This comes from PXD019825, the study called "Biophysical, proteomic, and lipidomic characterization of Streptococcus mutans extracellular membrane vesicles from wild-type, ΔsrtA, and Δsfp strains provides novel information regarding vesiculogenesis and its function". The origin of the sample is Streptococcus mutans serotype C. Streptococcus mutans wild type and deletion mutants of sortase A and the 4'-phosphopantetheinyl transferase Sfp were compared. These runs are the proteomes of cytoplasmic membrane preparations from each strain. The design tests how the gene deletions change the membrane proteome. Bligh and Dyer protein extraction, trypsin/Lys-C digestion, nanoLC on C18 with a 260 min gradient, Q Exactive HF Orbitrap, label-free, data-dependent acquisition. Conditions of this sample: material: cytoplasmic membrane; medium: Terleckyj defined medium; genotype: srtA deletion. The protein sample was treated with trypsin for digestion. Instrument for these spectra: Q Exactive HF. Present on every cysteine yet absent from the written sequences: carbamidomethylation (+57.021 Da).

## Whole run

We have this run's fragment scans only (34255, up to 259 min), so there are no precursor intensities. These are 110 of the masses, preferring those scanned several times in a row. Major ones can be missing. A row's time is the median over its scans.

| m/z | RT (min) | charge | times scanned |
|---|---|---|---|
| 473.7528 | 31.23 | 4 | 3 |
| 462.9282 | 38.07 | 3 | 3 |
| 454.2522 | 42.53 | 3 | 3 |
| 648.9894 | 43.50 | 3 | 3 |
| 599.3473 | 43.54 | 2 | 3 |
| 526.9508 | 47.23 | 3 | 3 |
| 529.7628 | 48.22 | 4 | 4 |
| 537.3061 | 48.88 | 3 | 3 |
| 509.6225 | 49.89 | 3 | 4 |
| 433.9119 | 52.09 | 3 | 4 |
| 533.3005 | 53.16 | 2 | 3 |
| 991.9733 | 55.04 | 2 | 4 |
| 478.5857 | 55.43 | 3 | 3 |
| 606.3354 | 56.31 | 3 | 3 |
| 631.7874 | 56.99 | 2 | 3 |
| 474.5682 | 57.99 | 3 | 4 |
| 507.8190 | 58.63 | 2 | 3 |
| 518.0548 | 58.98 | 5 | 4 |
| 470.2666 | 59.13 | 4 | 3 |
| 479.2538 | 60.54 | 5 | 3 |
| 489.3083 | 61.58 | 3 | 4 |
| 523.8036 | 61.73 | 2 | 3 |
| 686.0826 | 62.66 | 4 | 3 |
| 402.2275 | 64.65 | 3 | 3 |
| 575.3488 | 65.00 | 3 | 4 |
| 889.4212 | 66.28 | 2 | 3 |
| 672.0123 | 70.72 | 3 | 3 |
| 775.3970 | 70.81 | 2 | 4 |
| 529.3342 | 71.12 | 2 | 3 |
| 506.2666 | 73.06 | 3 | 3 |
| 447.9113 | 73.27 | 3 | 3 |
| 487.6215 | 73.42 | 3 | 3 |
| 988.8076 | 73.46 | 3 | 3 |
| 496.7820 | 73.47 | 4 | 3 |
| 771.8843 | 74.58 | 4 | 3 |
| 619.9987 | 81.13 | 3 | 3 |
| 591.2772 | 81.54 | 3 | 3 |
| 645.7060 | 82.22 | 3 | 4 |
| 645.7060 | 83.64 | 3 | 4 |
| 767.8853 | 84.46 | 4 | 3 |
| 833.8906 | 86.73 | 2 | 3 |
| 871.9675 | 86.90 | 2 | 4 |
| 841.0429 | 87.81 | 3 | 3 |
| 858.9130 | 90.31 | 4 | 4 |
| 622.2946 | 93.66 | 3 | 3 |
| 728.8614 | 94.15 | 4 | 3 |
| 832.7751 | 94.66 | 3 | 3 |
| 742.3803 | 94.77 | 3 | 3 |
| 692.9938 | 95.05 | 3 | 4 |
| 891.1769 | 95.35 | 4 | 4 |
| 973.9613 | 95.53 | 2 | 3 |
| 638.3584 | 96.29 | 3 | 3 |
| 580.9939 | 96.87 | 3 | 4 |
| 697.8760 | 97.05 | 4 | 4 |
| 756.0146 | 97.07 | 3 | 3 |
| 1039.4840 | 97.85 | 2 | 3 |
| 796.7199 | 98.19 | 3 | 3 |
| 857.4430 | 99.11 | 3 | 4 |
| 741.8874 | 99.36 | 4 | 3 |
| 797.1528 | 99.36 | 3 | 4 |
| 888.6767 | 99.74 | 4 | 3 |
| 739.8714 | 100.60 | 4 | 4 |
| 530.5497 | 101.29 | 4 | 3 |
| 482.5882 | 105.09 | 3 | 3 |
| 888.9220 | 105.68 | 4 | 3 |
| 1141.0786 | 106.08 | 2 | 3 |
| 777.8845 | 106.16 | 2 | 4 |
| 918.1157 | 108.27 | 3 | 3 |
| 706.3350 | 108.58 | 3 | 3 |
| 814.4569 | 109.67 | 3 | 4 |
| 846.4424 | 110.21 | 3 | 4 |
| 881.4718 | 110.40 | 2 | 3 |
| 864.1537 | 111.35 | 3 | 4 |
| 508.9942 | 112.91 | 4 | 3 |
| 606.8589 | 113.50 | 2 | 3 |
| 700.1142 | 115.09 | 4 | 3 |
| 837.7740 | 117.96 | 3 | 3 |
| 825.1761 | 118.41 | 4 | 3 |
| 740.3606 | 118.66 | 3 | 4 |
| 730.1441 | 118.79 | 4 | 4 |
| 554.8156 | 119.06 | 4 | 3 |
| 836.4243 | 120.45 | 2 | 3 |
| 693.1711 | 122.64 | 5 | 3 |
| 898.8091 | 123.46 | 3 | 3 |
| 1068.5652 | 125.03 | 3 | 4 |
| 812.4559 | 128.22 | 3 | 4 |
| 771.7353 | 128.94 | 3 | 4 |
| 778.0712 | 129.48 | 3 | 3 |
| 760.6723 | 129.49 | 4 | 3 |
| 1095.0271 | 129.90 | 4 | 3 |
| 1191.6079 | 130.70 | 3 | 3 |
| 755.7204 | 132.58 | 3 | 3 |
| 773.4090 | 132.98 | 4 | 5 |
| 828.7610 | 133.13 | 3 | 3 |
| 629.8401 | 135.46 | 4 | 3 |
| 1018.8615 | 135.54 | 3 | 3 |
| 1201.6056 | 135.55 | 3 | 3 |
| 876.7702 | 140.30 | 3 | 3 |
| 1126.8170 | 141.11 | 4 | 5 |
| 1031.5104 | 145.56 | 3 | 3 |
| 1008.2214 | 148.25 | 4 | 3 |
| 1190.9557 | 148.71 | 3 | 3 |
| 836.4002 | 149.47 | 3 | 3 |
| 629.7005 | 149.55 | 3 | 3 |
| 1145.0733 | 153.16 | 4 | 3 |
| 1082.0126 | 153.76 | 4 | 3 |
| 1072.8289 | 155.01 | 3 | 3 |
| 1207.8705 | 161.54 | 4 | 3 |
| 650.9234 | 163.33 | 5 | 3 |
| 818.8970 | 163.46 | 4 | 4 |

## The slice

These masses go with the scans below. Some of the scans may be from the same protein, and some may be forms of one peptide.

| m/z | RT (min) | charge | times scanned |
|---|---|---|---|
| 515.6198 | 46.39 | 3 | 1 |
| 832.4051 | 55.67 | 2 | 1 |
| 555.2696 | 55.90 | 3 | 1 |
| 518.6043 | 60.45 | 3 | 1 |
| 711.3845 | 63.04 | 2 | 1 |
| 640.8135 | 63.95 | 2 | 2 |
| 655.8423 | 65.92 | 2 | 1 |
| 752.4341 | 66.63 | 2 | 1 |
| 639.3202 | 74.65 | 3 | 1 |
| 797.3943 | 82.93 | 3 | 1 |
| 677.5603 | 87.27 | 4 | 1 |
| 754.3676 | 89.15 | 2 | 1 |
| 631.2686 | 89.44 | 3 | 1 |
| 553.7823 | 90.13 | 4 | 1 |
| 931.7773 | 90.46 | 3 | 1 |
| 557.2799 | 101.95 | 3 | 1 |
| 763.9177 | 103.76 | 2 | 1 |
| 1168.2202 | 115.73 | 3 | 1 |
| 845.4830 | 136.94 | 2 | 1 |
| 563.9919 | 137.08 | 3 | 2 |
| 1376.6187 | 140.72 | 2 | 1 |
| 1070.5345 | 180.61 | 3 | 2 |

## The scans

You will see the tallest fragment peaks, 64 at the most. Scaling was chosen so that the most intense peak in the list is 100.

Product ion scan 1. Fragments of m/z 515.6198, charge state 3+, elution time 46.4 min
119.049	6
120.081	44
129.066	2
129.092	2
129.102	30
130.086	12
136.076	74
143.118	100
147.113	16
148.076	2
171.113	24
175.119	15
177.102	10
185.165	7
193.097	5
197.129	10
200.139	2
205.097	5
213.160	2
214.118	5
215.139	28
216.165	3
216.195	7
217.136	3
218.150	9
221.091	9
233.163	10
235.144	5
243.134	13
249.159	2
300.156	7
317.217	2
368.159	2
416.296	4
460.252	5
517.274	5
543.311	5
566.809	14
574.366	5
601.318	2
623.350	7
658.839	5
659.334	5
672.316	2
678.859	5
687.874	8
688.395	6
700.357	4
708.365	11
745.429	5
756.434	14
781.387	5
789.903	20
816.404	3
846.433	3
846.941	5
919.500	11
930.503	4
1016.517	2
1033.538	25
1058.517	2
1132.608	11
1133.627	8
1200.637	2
Candidate sequences:
1) GIEIVNYGGPEVAKV (highly likely)
From: Oxidoreductase (SMU_728, Q8DUZ7)
Marked peaks: imm Y (136.076), a2 (143.118), b2 (171.113), int IV-CO (185.165), y4-NH3^2 (200.139), int IV (213.160), int VN (214.118), int IE-CO (215.139), int IE (243.134), b3 (300.156), y3 (317.217), y4 (416.296), y9^2 (460.252), y10^2 (517.274), y11^2 (566.809), y12^2 (623.350), y13-H2O^2 (678.859), y13^2 (687.874), y8 (756.434), b8 (846.433), y9 (919.500), y10-NH3 (1016.517), y10 (1033.538), y11 (1132.608)

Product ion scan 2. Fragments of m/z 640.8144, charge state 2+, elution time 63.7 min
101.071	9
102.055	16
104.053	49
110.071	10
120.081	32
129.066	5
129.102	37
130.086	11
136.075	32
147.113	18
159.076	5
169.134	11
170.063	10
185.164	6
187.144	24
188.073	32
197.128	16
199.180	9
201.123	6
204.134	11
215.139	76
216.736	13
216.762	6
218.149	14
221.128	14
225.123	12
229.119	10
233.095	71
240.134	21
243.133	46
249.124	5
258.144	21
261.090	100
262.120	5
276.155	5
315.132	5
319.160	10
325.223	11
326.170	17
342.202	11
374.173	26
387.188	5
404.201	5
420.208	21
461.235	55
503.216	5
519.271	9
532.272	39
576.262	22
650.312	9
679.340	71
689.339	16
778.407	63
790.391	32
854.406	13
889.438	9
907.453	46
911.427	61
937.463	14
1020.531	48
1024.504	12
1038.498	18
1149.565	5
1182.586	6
Candidate sequences:
1) MELEVFAGQEK (almost certain)
From: Probable DNA-directed RNA polymerase subunit delta (rpoE, Q8DWG2)
Marked peaks: imm Q (101.071), imm E (102.055), imm M (104.053), imm F (120.081), int AG (129.066), y1-H2O (129.102), y1-NH3 (130.086), y1 (147.113), int EV-CO (201.123), int EL-CO (215.139), int EL-H2O (225.123), int EV (229.119), a2 (233.095), int EL (243.133), y2-H2O (258.144), b2 (261.090), y2 (276.155), int GQE (315.132), int LEV (342.202), b3 (374.173), y3-NH3 (387.188), y4 (461.235), b4 (503.216), y5 (532.272), y6 (679.340), y7 (778.407), y8-H2O (889.438), y8 (907.453), y9 (1020.531)

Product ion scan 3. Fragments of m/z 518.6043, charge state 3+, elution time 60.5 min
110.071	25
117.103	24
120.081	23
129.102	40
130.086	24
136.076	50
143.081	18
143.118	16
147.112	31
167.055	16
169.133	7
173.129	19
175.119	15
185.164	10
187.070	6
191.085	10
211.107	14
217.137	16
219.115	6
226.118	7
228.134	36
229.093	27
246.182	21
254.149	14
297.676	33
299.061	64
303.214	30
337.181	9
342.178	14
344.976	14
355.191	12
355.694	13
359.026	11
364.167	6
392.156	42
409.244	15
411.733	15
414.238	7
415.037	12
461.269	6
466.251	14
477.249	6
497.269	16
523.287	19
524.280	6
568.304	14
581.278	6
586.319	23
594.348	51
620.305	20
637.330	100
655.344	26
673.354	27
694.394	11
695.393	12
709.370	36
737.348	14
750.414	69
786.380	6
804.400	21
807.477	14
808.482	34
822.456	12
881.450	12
Candidate sequences:
1) DKGLTASMINNYVK (almost certain)
From: DUF1836 domain-containing protein (IGS65_003490, A0AAX1K5D8)
Marked peaks: y1-H2O (129.102), y1-NH3 (130.086), imm Y (136.076), y1 (147.112), b2-H2O (226.118), y2 (246.182), b7^2 (337.181), int INN (342.178), int NNY (392.156), y3 (409.244), b4 (414.238), b5-H2O (497.269), y4 (523.287), b6-H2O (568.304), b6 (586.319), y5-NH3 (620.305), y5 (637.330), b7-H2O (655.344), b7 (673.354), y6 (750.414), b8-H2O (786.380), b8 (804.400), y7 (881.450)

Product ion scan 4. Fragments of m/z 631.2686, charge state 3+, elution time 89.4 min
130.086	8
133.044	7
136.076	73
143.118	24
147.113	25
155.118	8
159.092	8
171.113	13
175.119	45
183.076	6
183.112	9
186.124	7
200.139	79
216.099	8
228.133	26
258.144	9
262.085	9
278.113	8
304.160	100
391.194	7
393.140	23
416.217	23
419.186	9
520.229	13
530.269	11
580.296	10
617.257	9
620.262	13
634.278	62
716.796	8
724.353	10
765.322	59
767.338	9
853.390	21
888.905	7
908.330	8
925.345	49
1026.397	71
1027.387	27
Candidate sequences:
1) NLYNDFVTCMNTDER (almost certain)
From: DUF1836 domain-containing protein (IGS65_003490, A0AAX1K5D8)
Marked peaks: imm C(cam) (133.044), imm Y (136.076), y1 (175.119), a2 (200.139), b2 (228.133), int TC (262.085), int YN (278.113), y2 (304.160), b3 (391.194), int YND (393.140), y3 (419.186), y4 (520.229), y5-NH3 (617.257), b5 (620.262), y5 (634.278), y6 (765.322), b6 (767.338), y7-NH3 (908.330), y7 (925.345), y8 (1026.397)

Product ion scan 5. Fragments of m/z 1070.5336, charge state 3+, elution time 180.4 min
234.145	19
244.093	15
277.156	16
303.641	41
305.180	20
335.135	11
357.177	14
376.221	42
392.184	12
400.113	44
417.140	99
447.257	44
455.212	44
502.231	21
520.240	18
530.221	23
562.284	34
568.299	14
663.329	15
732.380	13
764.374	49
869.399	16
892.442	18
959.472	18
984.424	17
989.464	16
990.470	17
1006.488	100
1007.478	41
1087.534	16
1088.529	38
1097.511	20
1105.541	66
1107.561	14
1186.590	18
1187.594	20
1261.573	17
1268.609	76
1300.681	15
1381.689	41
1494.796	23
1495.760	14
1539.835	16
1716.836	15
Candidate sequences:
1) WDDLPELDLYLDQVLLYVNQTTDAAASK (almost certain)
From: DUF1836 domain-containing protein (IGS65_003490, A0AAX1K5D8)
Marked peaks: y2 (234.145), int DQ (244.093), int LY (277.156), y3 (305.180), int LDQ (357.177), y4 (376.221), int DLY (392.184), b3 (417.140), y5 (447.257), int DLPE (455.212), a4 (502.231), int YLDQ (520.240), b4 (530.221), y6 (562.284), int PELDL (568.299), y7 (663.329), y8 (764.374), b7 (869.399), y9 (892.442), b8 (984.424), y10-NH3 (989.464), y10-NH3 isotope (990.470), y10 (1006.488), y11-H2O (1087.534), y11-NH3 (1088.529), b9 (1097.511), y11 (1105.541), y12 (1268.609), y13 (1381.689), y14 (1494.796)

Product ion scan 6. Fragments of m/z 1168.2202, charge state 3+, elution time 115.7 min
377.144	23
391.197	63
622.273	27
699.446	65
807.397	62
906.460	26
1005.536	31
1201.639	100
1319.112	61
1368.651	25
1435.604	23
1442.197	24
Candidate sequences:
1) NLYNDFVTCMN(+0.98)TDERQDIAPVVVSACQTLK (more likely than not)
2) NLYNDFVTCMNTDERQ(+0.98)DIAPVVVSACQTLK (less likely)
3) NLYNDFVTCMNTDERQDIAPVVVSACQTLK at M+1 (less likely)
A deamidated peptide is hard to tell from a heavier isotope of the unmodified one.
From: DUF1836 domain-containing protein (IGS65_003490, A0AAX1K5D8)
Marked peaks, assuming the first: int NDF (377.144), b3 (391.197), y7 (807.397), y8 (906.460), y9 (1005.536), y11 (1201.639), y23^2 (1319.112), y24^2 (1368.651), y25^2 (1442.197)

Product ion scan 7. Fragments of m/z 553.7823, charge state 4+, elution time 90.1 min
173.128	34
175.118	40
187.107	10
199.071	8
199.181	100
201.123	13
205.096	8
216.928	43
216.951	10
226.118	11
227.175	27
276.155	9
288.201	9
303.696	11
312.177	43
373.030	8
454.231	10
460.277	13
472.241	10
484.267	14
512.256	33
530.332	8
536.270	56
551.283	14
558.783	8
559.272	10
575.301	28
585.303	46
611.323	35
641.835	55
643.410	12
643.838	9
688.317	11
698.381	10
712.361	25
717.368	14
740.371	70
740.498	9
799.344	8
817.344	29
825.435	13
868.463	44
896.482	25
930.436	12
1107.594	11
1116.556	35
Candidate sequences:
1) DKDLSEELLSDVKEVAEHR (almost certain)
From: Anthranilate synthase component 1 (trpE, A0AAX1K1B5)
Marked peaks: int LS-CO (173.128), y1 (175.118), int LS (201.123), b2-H2O (226.118), y2 (312.177), b4-H2O (454.231), b4 (472.241), y8^2 (484.267), y4 (512.256), b5 (559.272), y10^2 (585.303), y5 (611.323), y11^2 (641.835), b6 (688.317), y12^2 (698.381), y6 (740.371), b7-H2O (799.344), b7 (817.344), y7 (868.463), b8 (930.436)
Likely interfering peptide: LIFGIGYALHDAIEK, 3+, precursor 553.97. Ions: b2 (227.175), y2 (276.155), y4 (460.277), y5 (575.301), y6 (712.361), y8 (896.482)

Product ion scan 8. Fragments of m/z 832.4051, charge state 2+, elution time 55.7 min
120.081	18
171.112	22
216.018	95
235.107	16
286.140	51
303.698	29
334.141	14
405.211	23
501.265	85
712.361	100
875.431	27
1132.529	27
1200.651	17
Candidate sequences:
1) VADFVEQYPNPEQK (highly likely)
From: Primosomal protein DnaI (dnaI, A0AAX1K212)
Marked peaks: imm F (120.081), b2 (171.112), b3 (286.140), int ADF (334.141), y4 (501.265), y6 (712.361), y7 (875.431), y9 (1132.529)

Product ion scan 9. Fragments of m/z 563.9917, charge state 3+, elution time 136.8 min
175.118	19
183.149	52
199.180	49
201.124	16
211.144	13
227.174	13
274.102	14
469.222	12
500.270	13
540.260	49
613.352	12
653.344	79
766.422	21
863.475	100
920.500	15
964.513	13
Candidate sequences:
1) ILSADILTPILAYMR (almost certain)
From: Anthranilate synthase component 1 (trpE, A0AAX1K1B5)
Marked peaks: y1 (175.118), int PI-CO (183.149), a2 (199.180), int LS (201.124), int PI (211.144), b2 (227.174), int SAD (274.102), y3 (469.222), b5 (500.270), y4 (540.260), b6 (613.352), y5 (653.344), y6 (766.422), y7 (863.475), y8 (964.513)

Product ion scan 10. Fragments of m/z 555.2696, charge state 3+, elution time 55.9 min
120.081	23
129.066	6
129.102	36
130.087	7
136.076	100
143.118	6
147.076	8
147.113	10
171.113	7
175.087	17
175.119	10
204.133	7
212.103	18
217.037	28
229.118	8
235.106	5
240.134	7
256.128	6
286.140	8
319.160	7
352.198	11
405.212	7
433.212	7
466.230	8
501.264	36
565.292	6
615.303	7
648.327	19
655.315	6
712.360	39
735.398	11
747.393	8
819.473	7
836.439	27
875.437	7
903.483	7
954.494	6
The same neutral mass as scan 8, in a different charge state and at about the same time. Shared peaks include scan 8's b2, b3, y4, y6 and y7.
Candidate sequences:
1) VADFVEQYPNPEQK (almost certain)
From: Primosomal protein DnaI (dnaI, A0AAX1K212)
Marked peaks: imm F (120.081), y1-H2O (129.102), y1-NH3 (130.087), imm Y (136.076), a2 (143.118), y1 (147.113), b2 (171.113), int PN (212.103), int VE (229.118), b3 (286.140), a4 (405.212), b4 (433.212), y4 (501.264), y5 (615.303), y6 (712.360), y7 (875.437)

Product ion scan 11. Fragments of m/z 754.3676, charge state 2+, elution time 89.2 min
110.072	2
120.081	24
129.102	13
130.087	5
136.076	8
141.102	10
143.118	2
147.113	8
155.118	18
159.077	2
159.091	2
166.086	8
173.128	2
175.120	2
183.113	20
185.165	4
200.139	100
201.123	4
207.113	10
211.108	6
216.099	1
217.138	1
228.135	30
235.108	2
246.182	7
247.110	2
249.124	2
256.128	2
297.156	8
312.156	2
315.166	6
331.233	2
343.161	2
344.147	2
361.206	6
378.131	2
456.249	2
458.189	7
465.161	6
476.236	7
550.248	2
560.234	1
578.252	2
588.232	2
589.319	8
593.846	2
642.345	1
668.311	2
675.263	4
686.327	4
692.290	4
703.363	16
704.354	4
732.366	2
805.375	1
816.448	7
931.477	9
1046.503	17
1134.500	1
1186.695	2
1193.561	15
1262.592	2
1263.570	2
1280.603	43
Candidate sequences:
1) NISFDDINLDDVK (almost certain)
From: Primosomal protein DnaI (dnaI, A0AAX1K212)
Marked peaks: imm F (120.081), y1-H2O (129.102), y1-NH3 (130.087), y1 (147.113), int IS-CO (173.128), int IS-H2O (183.113), a2 (200.139), int IS (201.123), int SF-CO (207.113), b2-NH3 (211.108), b2 (228.135), int SF (235.108), y2 (246.182), b3-H2O (297.156), b3 (315.166), int DIN (343.161), int DDI (344.147), y3 (361.206), int FDD (378.131), int DINL (456.249), int DDIN (458.189), int SFDD (465.161), y4 (476.236), b5-NH3 (560.234), y5 (589.319), b6-NH3 (675.263), b6 (692.290), y6 (703.363), b7 (805.375), y7 (816.448), y8 (931.477), y9 (1046.503), y10 (1193.561), y11-H2O (1262.592), y11-NH3 (1263.570), y11 (1280.603)

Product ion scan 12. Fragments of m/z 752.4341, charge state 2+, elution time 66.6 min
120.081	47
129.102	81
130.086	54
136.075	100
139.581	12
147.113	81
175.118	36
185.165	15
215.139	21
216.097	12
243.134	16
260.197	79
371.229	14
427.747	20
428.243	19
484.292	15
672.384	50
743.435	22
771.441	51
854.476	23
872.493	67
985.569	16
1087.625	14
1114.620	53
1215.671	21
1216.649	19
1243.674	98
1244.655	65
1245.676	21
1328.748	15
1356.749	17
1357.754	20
Candidate sequences: unassigned

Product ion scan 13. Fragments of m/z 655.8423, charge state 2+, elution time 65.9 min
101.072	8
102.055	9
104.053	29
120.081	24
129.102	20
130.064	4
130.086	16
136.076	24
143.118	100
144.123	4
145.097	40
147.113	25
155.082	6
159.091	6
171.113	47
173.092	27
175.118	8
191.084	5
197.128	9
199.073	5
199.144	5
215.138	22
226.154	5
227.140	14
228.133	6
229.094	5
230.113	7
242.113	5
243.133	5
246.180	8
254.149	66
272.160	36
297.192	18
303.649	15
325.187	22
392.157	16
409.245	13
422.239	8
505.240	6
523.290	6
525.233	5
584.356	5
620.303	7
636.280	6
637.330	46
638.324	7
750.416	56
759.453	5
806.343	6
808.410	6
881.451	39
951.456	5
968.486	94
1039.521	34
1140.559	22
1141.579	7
Against scan 3, the neutral mass is about 243.12 Da lighter. The peaks in common include that scan's y1, y2, y3, y4, y5, y6 and y7. Shifted by that mass: that scan's b4 to 171.113 (b2 here).
Candidate sequences:
1) GLTASMINNYVK (almost certain)
From: DUF1836 domain-containing protein (IGS65_003490, A0AAX1K5D8)
Marked peaks: imm M (104.053), y1-H2O (129.102), y1-NH3 (130.086), imm Y (136.076), a2 (143.118), int TA-CO (145.097), y1 (147.113), int TA-H2O (155.082), b2 (171.113), int TA (173.092), int LT-H2O (197.128), int LT (215.138), int IN (228.133), int NN (229.094), y2 (246.180), b3-H2O (254.149), b3 (272.160), b4-H2O (325.187), int NNY (392.157), y3 (409.245), int INNY (505.240), y4 (523.290), y5-NH3 (620.303), y5 (637.330), y6 (750.416), y7 (881.451), y8-NH3 (951.456), y8 (968.486), y9 (1039.521), y10 (1140.559)

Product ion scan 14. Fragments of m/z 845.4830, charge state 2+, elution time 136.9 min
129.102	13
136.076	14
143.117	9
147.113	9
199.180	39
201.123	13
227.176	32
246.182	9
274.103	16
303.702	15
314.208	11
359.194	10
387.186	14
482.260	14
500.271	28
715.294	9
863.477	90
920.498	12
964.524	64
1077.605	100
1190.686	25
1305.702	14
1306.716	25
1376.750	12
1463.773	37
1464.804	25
The same neutral mass as scan 9, at another charge and at about the same time. Recurring here: that scan's b2, b5, y7 and y8.
Candidate sequences:
1) ILSADILTPILAYMR (almost certain)
From: Anthranilate synthase component 1 (trpE, A0AAX1K1B5)
Marked peaks: imm Y (136.076), a2 (199.180), int LS (201.123), b2 (227.176), int SAD (274.103), b3 (314.208), int LSAD (387.186), b5-H2O (482.260), b5 (500.271), y7 (863.477), y8 (964.524), y9 (1077.605), y10 (1190.686), y11 (1305.702), y12 (1376.750), y13 (1463.773)

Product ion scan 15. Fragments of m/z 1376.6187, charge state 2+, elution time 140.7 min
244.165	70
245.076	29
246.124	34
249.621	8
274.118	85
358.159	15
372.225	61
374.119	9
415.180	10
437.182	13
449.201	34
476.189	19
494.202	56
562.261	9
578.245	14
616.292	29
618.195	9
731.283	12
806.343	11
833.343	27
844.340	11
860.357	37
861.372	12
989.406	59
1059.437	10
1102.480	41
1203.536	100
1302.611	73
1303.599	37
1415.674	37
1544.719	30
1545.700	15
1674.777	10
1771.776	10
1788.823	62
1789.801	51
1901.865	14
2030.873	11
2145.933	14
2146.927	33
Candidate sequences:
1) SWYGIDEIDEEIVTLEEDEDGAPK (almost certain)
From: Probable DNA-directed RNA polymerase subunit delta (rpoE, Q8DWG2)
Marked peaks: y2 (244.165), int DE (245.076), a2 (246.124), b2 (274.118), int IDE (358.159), y4 (372.225), int DEE (374.119), int GIDE (415.180), b3 (437.182), int YGID (449.201), b4-H2O (476.189), b4 (494.202), y6 (616.292), b7-H2O (833.343), y8 (860.357), y9 (989.406), y10 (1102.480), y11 (1203.536), y12 (1302.611), y13 (1415.674), y14 (1544.719), y16-NH3 (1771.776), y16 (1788.823), y17 (1901.865), y19 (2145.933), y19 isotope (2146.927)

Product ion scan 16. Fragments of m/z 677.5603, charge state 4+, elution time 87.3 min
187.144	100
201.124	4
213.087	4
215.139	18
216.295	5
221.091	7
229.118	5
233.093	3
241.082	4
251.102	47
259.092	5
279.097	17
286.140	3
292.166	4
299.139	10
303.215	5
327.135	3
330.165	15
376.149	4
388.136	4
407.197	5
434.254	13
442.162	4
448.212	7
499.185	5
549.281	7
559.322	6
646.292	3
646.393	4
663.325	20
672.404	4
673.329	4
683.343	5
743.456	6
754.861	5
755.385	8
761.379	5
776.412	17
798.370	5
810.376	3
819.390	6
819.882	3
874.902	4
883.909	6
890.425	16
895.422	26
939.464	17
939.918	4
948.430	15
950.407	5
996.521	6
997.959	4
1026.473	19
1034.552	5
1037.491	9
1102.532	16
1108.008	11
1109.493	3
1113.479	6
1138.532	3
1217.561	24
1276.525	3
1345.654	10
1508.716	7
Candidate sequences:
1) TLDYYGVEEEYKDYYLNDMKR (almost certain)
From: Alpha/beta superfamily hydrolase (SMU_1337c, Q8DTK0)
Marked peaks: a2 (187.144), int LD-CO (201.124), b2 (215.139), int YG (221.091), int LD (229.118), int EE-H2O (241.082), int DY-CO (251.102), int EE (259.092), int DY (279.097), int GVE (286.140), int YK (292.166), int YY-CO (299.139), y2 (303.215), int YY (327.135), b3 (330.165), int EEE (388.136), y3 (434.254), int DYY (442.162), int DYYG (499.185), y4 (549.281), y5-NH3 (646.292), y5 (663.325), y10^2 (673.329), y11^2 (754.861), y6 (776.412), y12-H2O^2 (810.376), y12^2 (819.390), y13-H2O^2 (874.902), y13^2 (883.909), y7 (939.464), y14-NH3^2 (939.918), y14^2 (948.430), y15^2 (997.959), y16^2 (1026.473), y8 (1102.532), y17^2 (1108.008), y9 (1217.561), y10 (1345.654), y11 (1508.716)
Likely interfering peptide: KGVAEFEEFTPDYLMEK, 3+, precursor 678.32. Ions: y3 (407.197), y5 (683.343), b7 (761.379), y6 (798.370), b8 (890.425), y7 (895.422), b9 (1037.491)

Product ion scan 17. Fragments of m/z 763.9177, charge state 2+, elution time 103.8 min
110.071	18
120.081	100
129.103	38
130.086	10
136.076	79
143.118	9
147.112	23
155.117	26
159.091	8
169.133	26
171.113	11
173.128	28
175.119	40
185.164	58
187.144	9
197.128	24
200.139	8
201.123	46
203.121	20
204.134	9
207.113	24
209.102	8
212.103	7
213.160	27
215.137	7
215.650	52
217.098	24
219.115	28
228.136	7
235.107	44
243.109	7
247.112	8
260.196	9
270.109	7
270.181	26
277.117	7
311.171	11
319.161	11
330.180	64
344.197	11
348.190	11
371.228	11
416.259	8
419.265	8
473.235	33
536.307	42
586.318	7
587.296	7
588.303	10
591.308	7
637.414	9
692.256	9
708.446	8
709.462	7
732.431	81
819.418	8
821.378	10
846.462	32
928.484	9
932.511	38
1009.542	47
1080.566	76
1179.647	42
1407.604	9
Candidate sequences:
1) FSIVAYNPVFEIK (almost certain)
From: Anthranilate synthase component 1 (trpE, A0AAX1K1B5)
Marked peaks: imm F (120.081), y1-H2O (129.103), y1-NH3 (130.086), imm Y (136.076), int VA-CO (143.118), y1 (147.112), int PV-CO (169.133), int VA (171.113), int SI-CO (173.128), int IV-CO (185.164), int PV (197.128), int SI (201.123), a2 (207.113), int NP (212.103), int IV (213.160), b2-H2O (217.098), b2 (235.107), y2 (260.196), int FE (277.117), int NPV (311.171), b3-H2O (330.180), int PVF (344.197), b3 (348.190), y3-H2O (371.228), int PVFE (473.235), y4 (536.307), int PVFEI (586.318), y6 (732.431), y7 (846.462), y8 (1009.542), y9 (1080.566), y10 (1179.647)

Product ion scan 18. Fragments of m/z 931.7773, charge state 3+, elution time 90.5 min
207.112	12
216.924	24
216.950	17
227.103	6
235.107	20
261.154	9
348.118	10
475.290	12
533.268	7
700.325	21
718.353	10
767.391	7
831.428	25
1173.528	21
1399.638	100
Candidate sequences:
1) AYVQAGAGIVYDSVPENEYYETINK (highly likely)
From: Anthranilate synthase component 1 (trpE, A0AAX1K1B5)
Marked peaks: a2 (207.112), int PE (227.103), b2 (235.107), y2 (261.154), y4 (475.290), b5 (533.268), y11^2 (700.325), b8 (718.353), y6 (767.391), b9 (831.428), y9 (1173.528), y11 (1399.638)

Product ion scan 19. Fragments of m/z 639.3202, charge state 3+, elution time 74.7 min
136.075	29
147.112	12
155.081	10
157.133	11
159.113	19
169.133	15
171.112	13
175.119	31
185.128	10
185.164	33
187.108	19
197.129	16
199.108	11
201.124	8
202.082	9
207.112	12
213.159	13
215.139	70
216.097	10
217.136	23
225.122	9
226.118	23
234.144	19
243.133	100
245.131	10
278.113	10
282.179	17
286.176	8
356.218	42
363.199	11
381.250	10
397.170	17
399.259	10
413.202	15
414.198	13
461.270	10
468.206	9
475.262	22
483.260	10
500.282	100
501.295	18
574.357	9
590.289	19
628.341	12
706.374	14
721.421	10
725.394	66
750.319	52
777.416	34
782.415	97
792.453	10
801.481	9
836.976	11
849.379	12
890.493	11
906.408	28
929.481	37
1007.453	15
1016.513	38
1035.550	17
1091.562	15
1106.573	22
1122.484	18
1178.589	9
Candidate sequences:
1) IEIMPTSQSFGPQPVER (highly likely)
From: Oxidoreductase, short-chain dehydrogenase/reductase (SMU_1040c, Q8DUA3)
Marked peaks: int GP (155.081), int PV-CO (169.133), int PT-CO (171.112), y1 (175.119), int PV (197.129), int PT (199.108), a2 (215.139), int SQ (216.097), int IM-CO (217.136), b2-H2O (225.122), int PQ (226.118), b2 (243.133), int IM (245.131), b3 (356.218), y6^2 (363.199), int PTSQ (414.198), y4-NH3 (483.260), y4 (500.282), y5 (628.341), y6 (725.394), y7 (782.415), y8 (929.481), y9 (1016.513)
Likely interfering peptide: VISVVPSIDTGVCDAQTR, 3+, precursor 639.66. Ions: b2 (213.159), b4 (399.259), y4 (475.262), y5 (590.289), y6 (750.319), y8 (906.408), y9 (1007.453), y10 (1122.484)

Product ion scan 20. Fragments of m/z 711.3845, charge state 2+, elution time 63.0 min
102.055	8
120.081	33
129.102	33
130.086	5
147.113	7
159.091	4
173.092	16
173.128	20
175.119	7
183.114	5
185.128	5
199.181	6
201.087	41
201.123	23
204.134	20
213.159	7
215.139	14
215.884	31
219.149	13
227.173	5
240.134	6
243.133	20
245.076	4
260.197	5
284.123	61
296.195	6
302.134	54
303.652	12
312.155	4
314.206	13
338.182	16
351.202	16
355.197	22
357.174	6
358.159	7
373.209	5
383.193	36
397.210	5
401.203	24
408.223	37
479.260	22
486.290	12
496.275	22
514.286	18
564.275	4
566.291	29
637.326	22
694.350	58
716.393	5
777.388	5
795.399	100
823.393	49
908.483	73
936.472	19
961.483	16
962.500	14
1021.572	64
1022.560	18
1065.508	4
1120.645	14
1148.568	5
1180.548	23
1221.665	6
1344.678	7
Candidate sequences:
1) AETVLITGASAGFGK (almost certain)
From: Oxidoreductase, short-chain dehydrogenase/reductase (SMU_1040c, Q8DUA3)
Marked peaks: imm E (102.055), imm F (120.081), y1-H2O (129.102), y1-NH3 (130.086), y1 (147.113), a2 (173.092), int TV-CO (173.128), int TV-H2O (183.114), int LI-CO (199.181), b2 (201.087), int TV (201.123), y2 (204.134), int VL (213.159), int IT (215.139), int LI (227.173), b3-H2O (284.123), int TVL-H2O (296.195), b3 (302.134), int TVL (314.206), y3 (351.202), a4 (373.209), b4-H2O (383.193), b4 (401.203), y4 (408.223), y5 (479.260), a5 (486.290), b5-H2O (496.275), b5 (514.286), y6 (566.291), y7 (637.326), y8 (694.350), y9-H2O (777.388), y9 (795.399), y10 (908.483), y11 (1021.572), y12 (1120.645)

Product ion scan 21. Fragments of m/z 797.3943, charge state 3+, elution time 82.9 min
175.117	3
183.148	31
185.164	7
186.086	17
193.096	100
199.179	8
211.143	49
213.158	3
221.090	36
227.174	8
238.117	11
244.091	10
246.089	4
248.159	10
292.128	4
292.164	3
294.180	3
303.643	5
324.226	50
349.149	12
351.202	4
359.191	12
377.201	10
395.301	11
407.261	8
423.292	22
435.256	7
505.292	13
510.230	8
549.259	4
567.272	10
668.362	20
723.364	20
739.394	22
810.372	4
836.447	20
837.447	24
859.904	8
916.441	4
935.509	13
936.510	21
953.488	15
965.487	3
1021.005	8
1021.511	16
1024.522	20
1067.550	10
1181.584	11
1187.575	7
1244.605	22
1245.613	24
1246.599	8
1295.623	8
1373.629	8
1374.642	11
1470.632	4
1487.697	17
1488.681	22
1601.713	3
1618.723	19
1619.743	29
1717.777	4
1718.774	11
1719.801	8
Candidate sequences:
1) GYQPLLVMN(+0.98)EGYADVAYKETK (highly likely)
From: a variant or close relative of Primosomal protein DnaI (dnaI, A0AAX1K212)
Marked peaks: int PL-CO (183.148), int LV-CO (185.164), a2 (193.096), int LL-CO (199.179), int PL (211.143), int LV (213.158), b2 (221.090), int LL (227.174), y2 (248.159), int YQ (292.128), int YK (292.164), int PLL (324.226), b3 (349.149), y3-H2O (359.191), y3 (377.201), int PLLV (423.292), y4 (505.292), y5 (668.362), y6 (739.394), y14^2 (810.372), y15^2 (859.904), y16^2 (916.441), y8 (953.488), y18^2 (1021.511), y9 (1024.522), y10 (1187.575), y11 (1244.605), y11 isotope (1245.613), y12 (1373.629), y12 isotope (1374.642), y13 (1488.681), y14-H2O (1601.713), y14 (1619.743), y15 (1718.774)

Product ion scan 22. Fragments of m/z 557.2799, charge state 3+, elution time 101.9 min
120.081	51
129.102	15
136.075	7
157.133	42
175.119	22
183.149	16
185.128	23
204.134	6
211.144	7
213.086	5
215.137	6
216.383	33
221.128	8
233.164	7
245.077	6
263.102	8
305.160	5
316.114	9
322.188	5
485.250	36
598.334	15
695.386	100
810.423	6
Candidate sequences: none found

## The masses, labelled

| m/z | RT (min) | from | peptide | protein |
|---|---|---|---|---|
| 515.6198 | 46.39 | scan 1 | GIEIVNYGGPEVAKV | Oxidoreductase (Q8DUZ7) |
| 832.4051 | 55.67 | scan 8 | VADFVEQYPNPEQK | dnaI |
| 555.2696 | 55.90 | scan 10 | VADFVEQYPNPEQK | dnaI |
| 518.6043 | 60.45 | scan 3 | DKGLTASMINNYVK | DUF1836 domain-containing protein (A0AAX1K5D8) |
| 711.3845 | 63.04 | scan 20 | AETVLITGASAGFGK | Oxidoreductase, short-chain dehydrogenase/reductase (Q8DUA3) |
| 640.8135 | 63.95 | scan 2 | MELEVFAGQEK | rpoE |
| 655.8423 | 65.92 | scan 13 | GLTASMINNYVK | DUF1836 domain-containing protein (A0AAX1K5D8) |
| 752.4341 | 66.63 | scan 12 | no label | - |
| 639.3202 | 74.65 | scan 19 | IEIMPTSQSFGPQPVER | Oxidoreductase, short-chain dehydrogenase/reductase (Q8DUA3) |
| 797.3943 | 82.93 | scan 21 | GYQPLLVMN(+0.98)EGYADVAYKETK | a variant or close relative of dnaI |
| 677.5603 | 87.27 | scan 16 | TLDYYGVEEEYKDYYLNDMKR | Alpha/beta superfamily hydrolase (Q8DTK0) |
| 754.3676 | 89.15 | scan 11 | NISFDDINLDDVK | dnaI |
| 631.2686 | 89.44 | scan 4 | NLYNDFVTCMNTDER | DUF1836 domain-containing protein (A0AAX1K5D8) |
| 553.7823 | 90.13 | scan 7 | DKDLSEELLSDVKEVAEHR | trpE |
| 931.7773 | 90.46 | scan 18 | AYVQAGAGIVYDSVPENEYYETINK | trpE |
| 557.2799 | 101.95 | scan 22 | no label | - |
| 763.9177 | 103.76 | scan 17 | FSIVAYNPVFEIK | trpE |
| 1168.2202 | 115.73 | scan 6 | NLYNDFVTCMN(+0.98)TDERQDIAPVVVSACQTLK (uncertain) | DUF1836 domain-containing protein (A0AAX1K5D8) |
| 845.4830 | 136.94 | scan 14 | ILSADILTPILAYMR | trpE |
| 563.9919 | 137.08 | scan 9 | ILSADILTPILAYMR | trpE |
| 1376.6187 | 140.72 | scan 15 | SWYGIDEIDEEIVTLEEDEDGAPK | rpoE |
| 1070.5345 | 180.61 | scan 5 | WDDLPELDLYLDQVLLYVNQTTDAAASK | DUF1836 domain-containing protein (A0AAX1K5D8) |

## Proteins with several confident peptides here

- Scans 2 and 15: 2 peptides of Probable DNA-directed RNA polymerase subunit delta (rpoE, Q8DWG2). These scans cover residues 1-11 and 82-105 of its 194 residues.
- Scans 3, 4, 5, 6 and 13: 5 peptides of DUF1836 domain-containing protein (IGS65_003490, A0AAX1K5D8). These scans cover residues 9-50 and 100-129 of its 156 residues.
- Scans 7, 9, 14, 17 and 18: 4 peptides of Anthranilate synthase component 1 (trpE, A0AAX1K1B5). These scans cover residues 5-19, 40-52, 285-303 and 418-442 of its 453 residues.
- Scans 8, 10, 11 and 21: 3 peptides of Primosomal protein DnaI (dnaI, A0AAX1K212) or of its close relatives.
- Scans 19 and 20: 2 peptides of Oxidoreductase, short-chain dehydrogenase/reductase (SMU_1040c, Q8DUA3). These scans cover residues 2-16 and 233-249 of its 251 residues.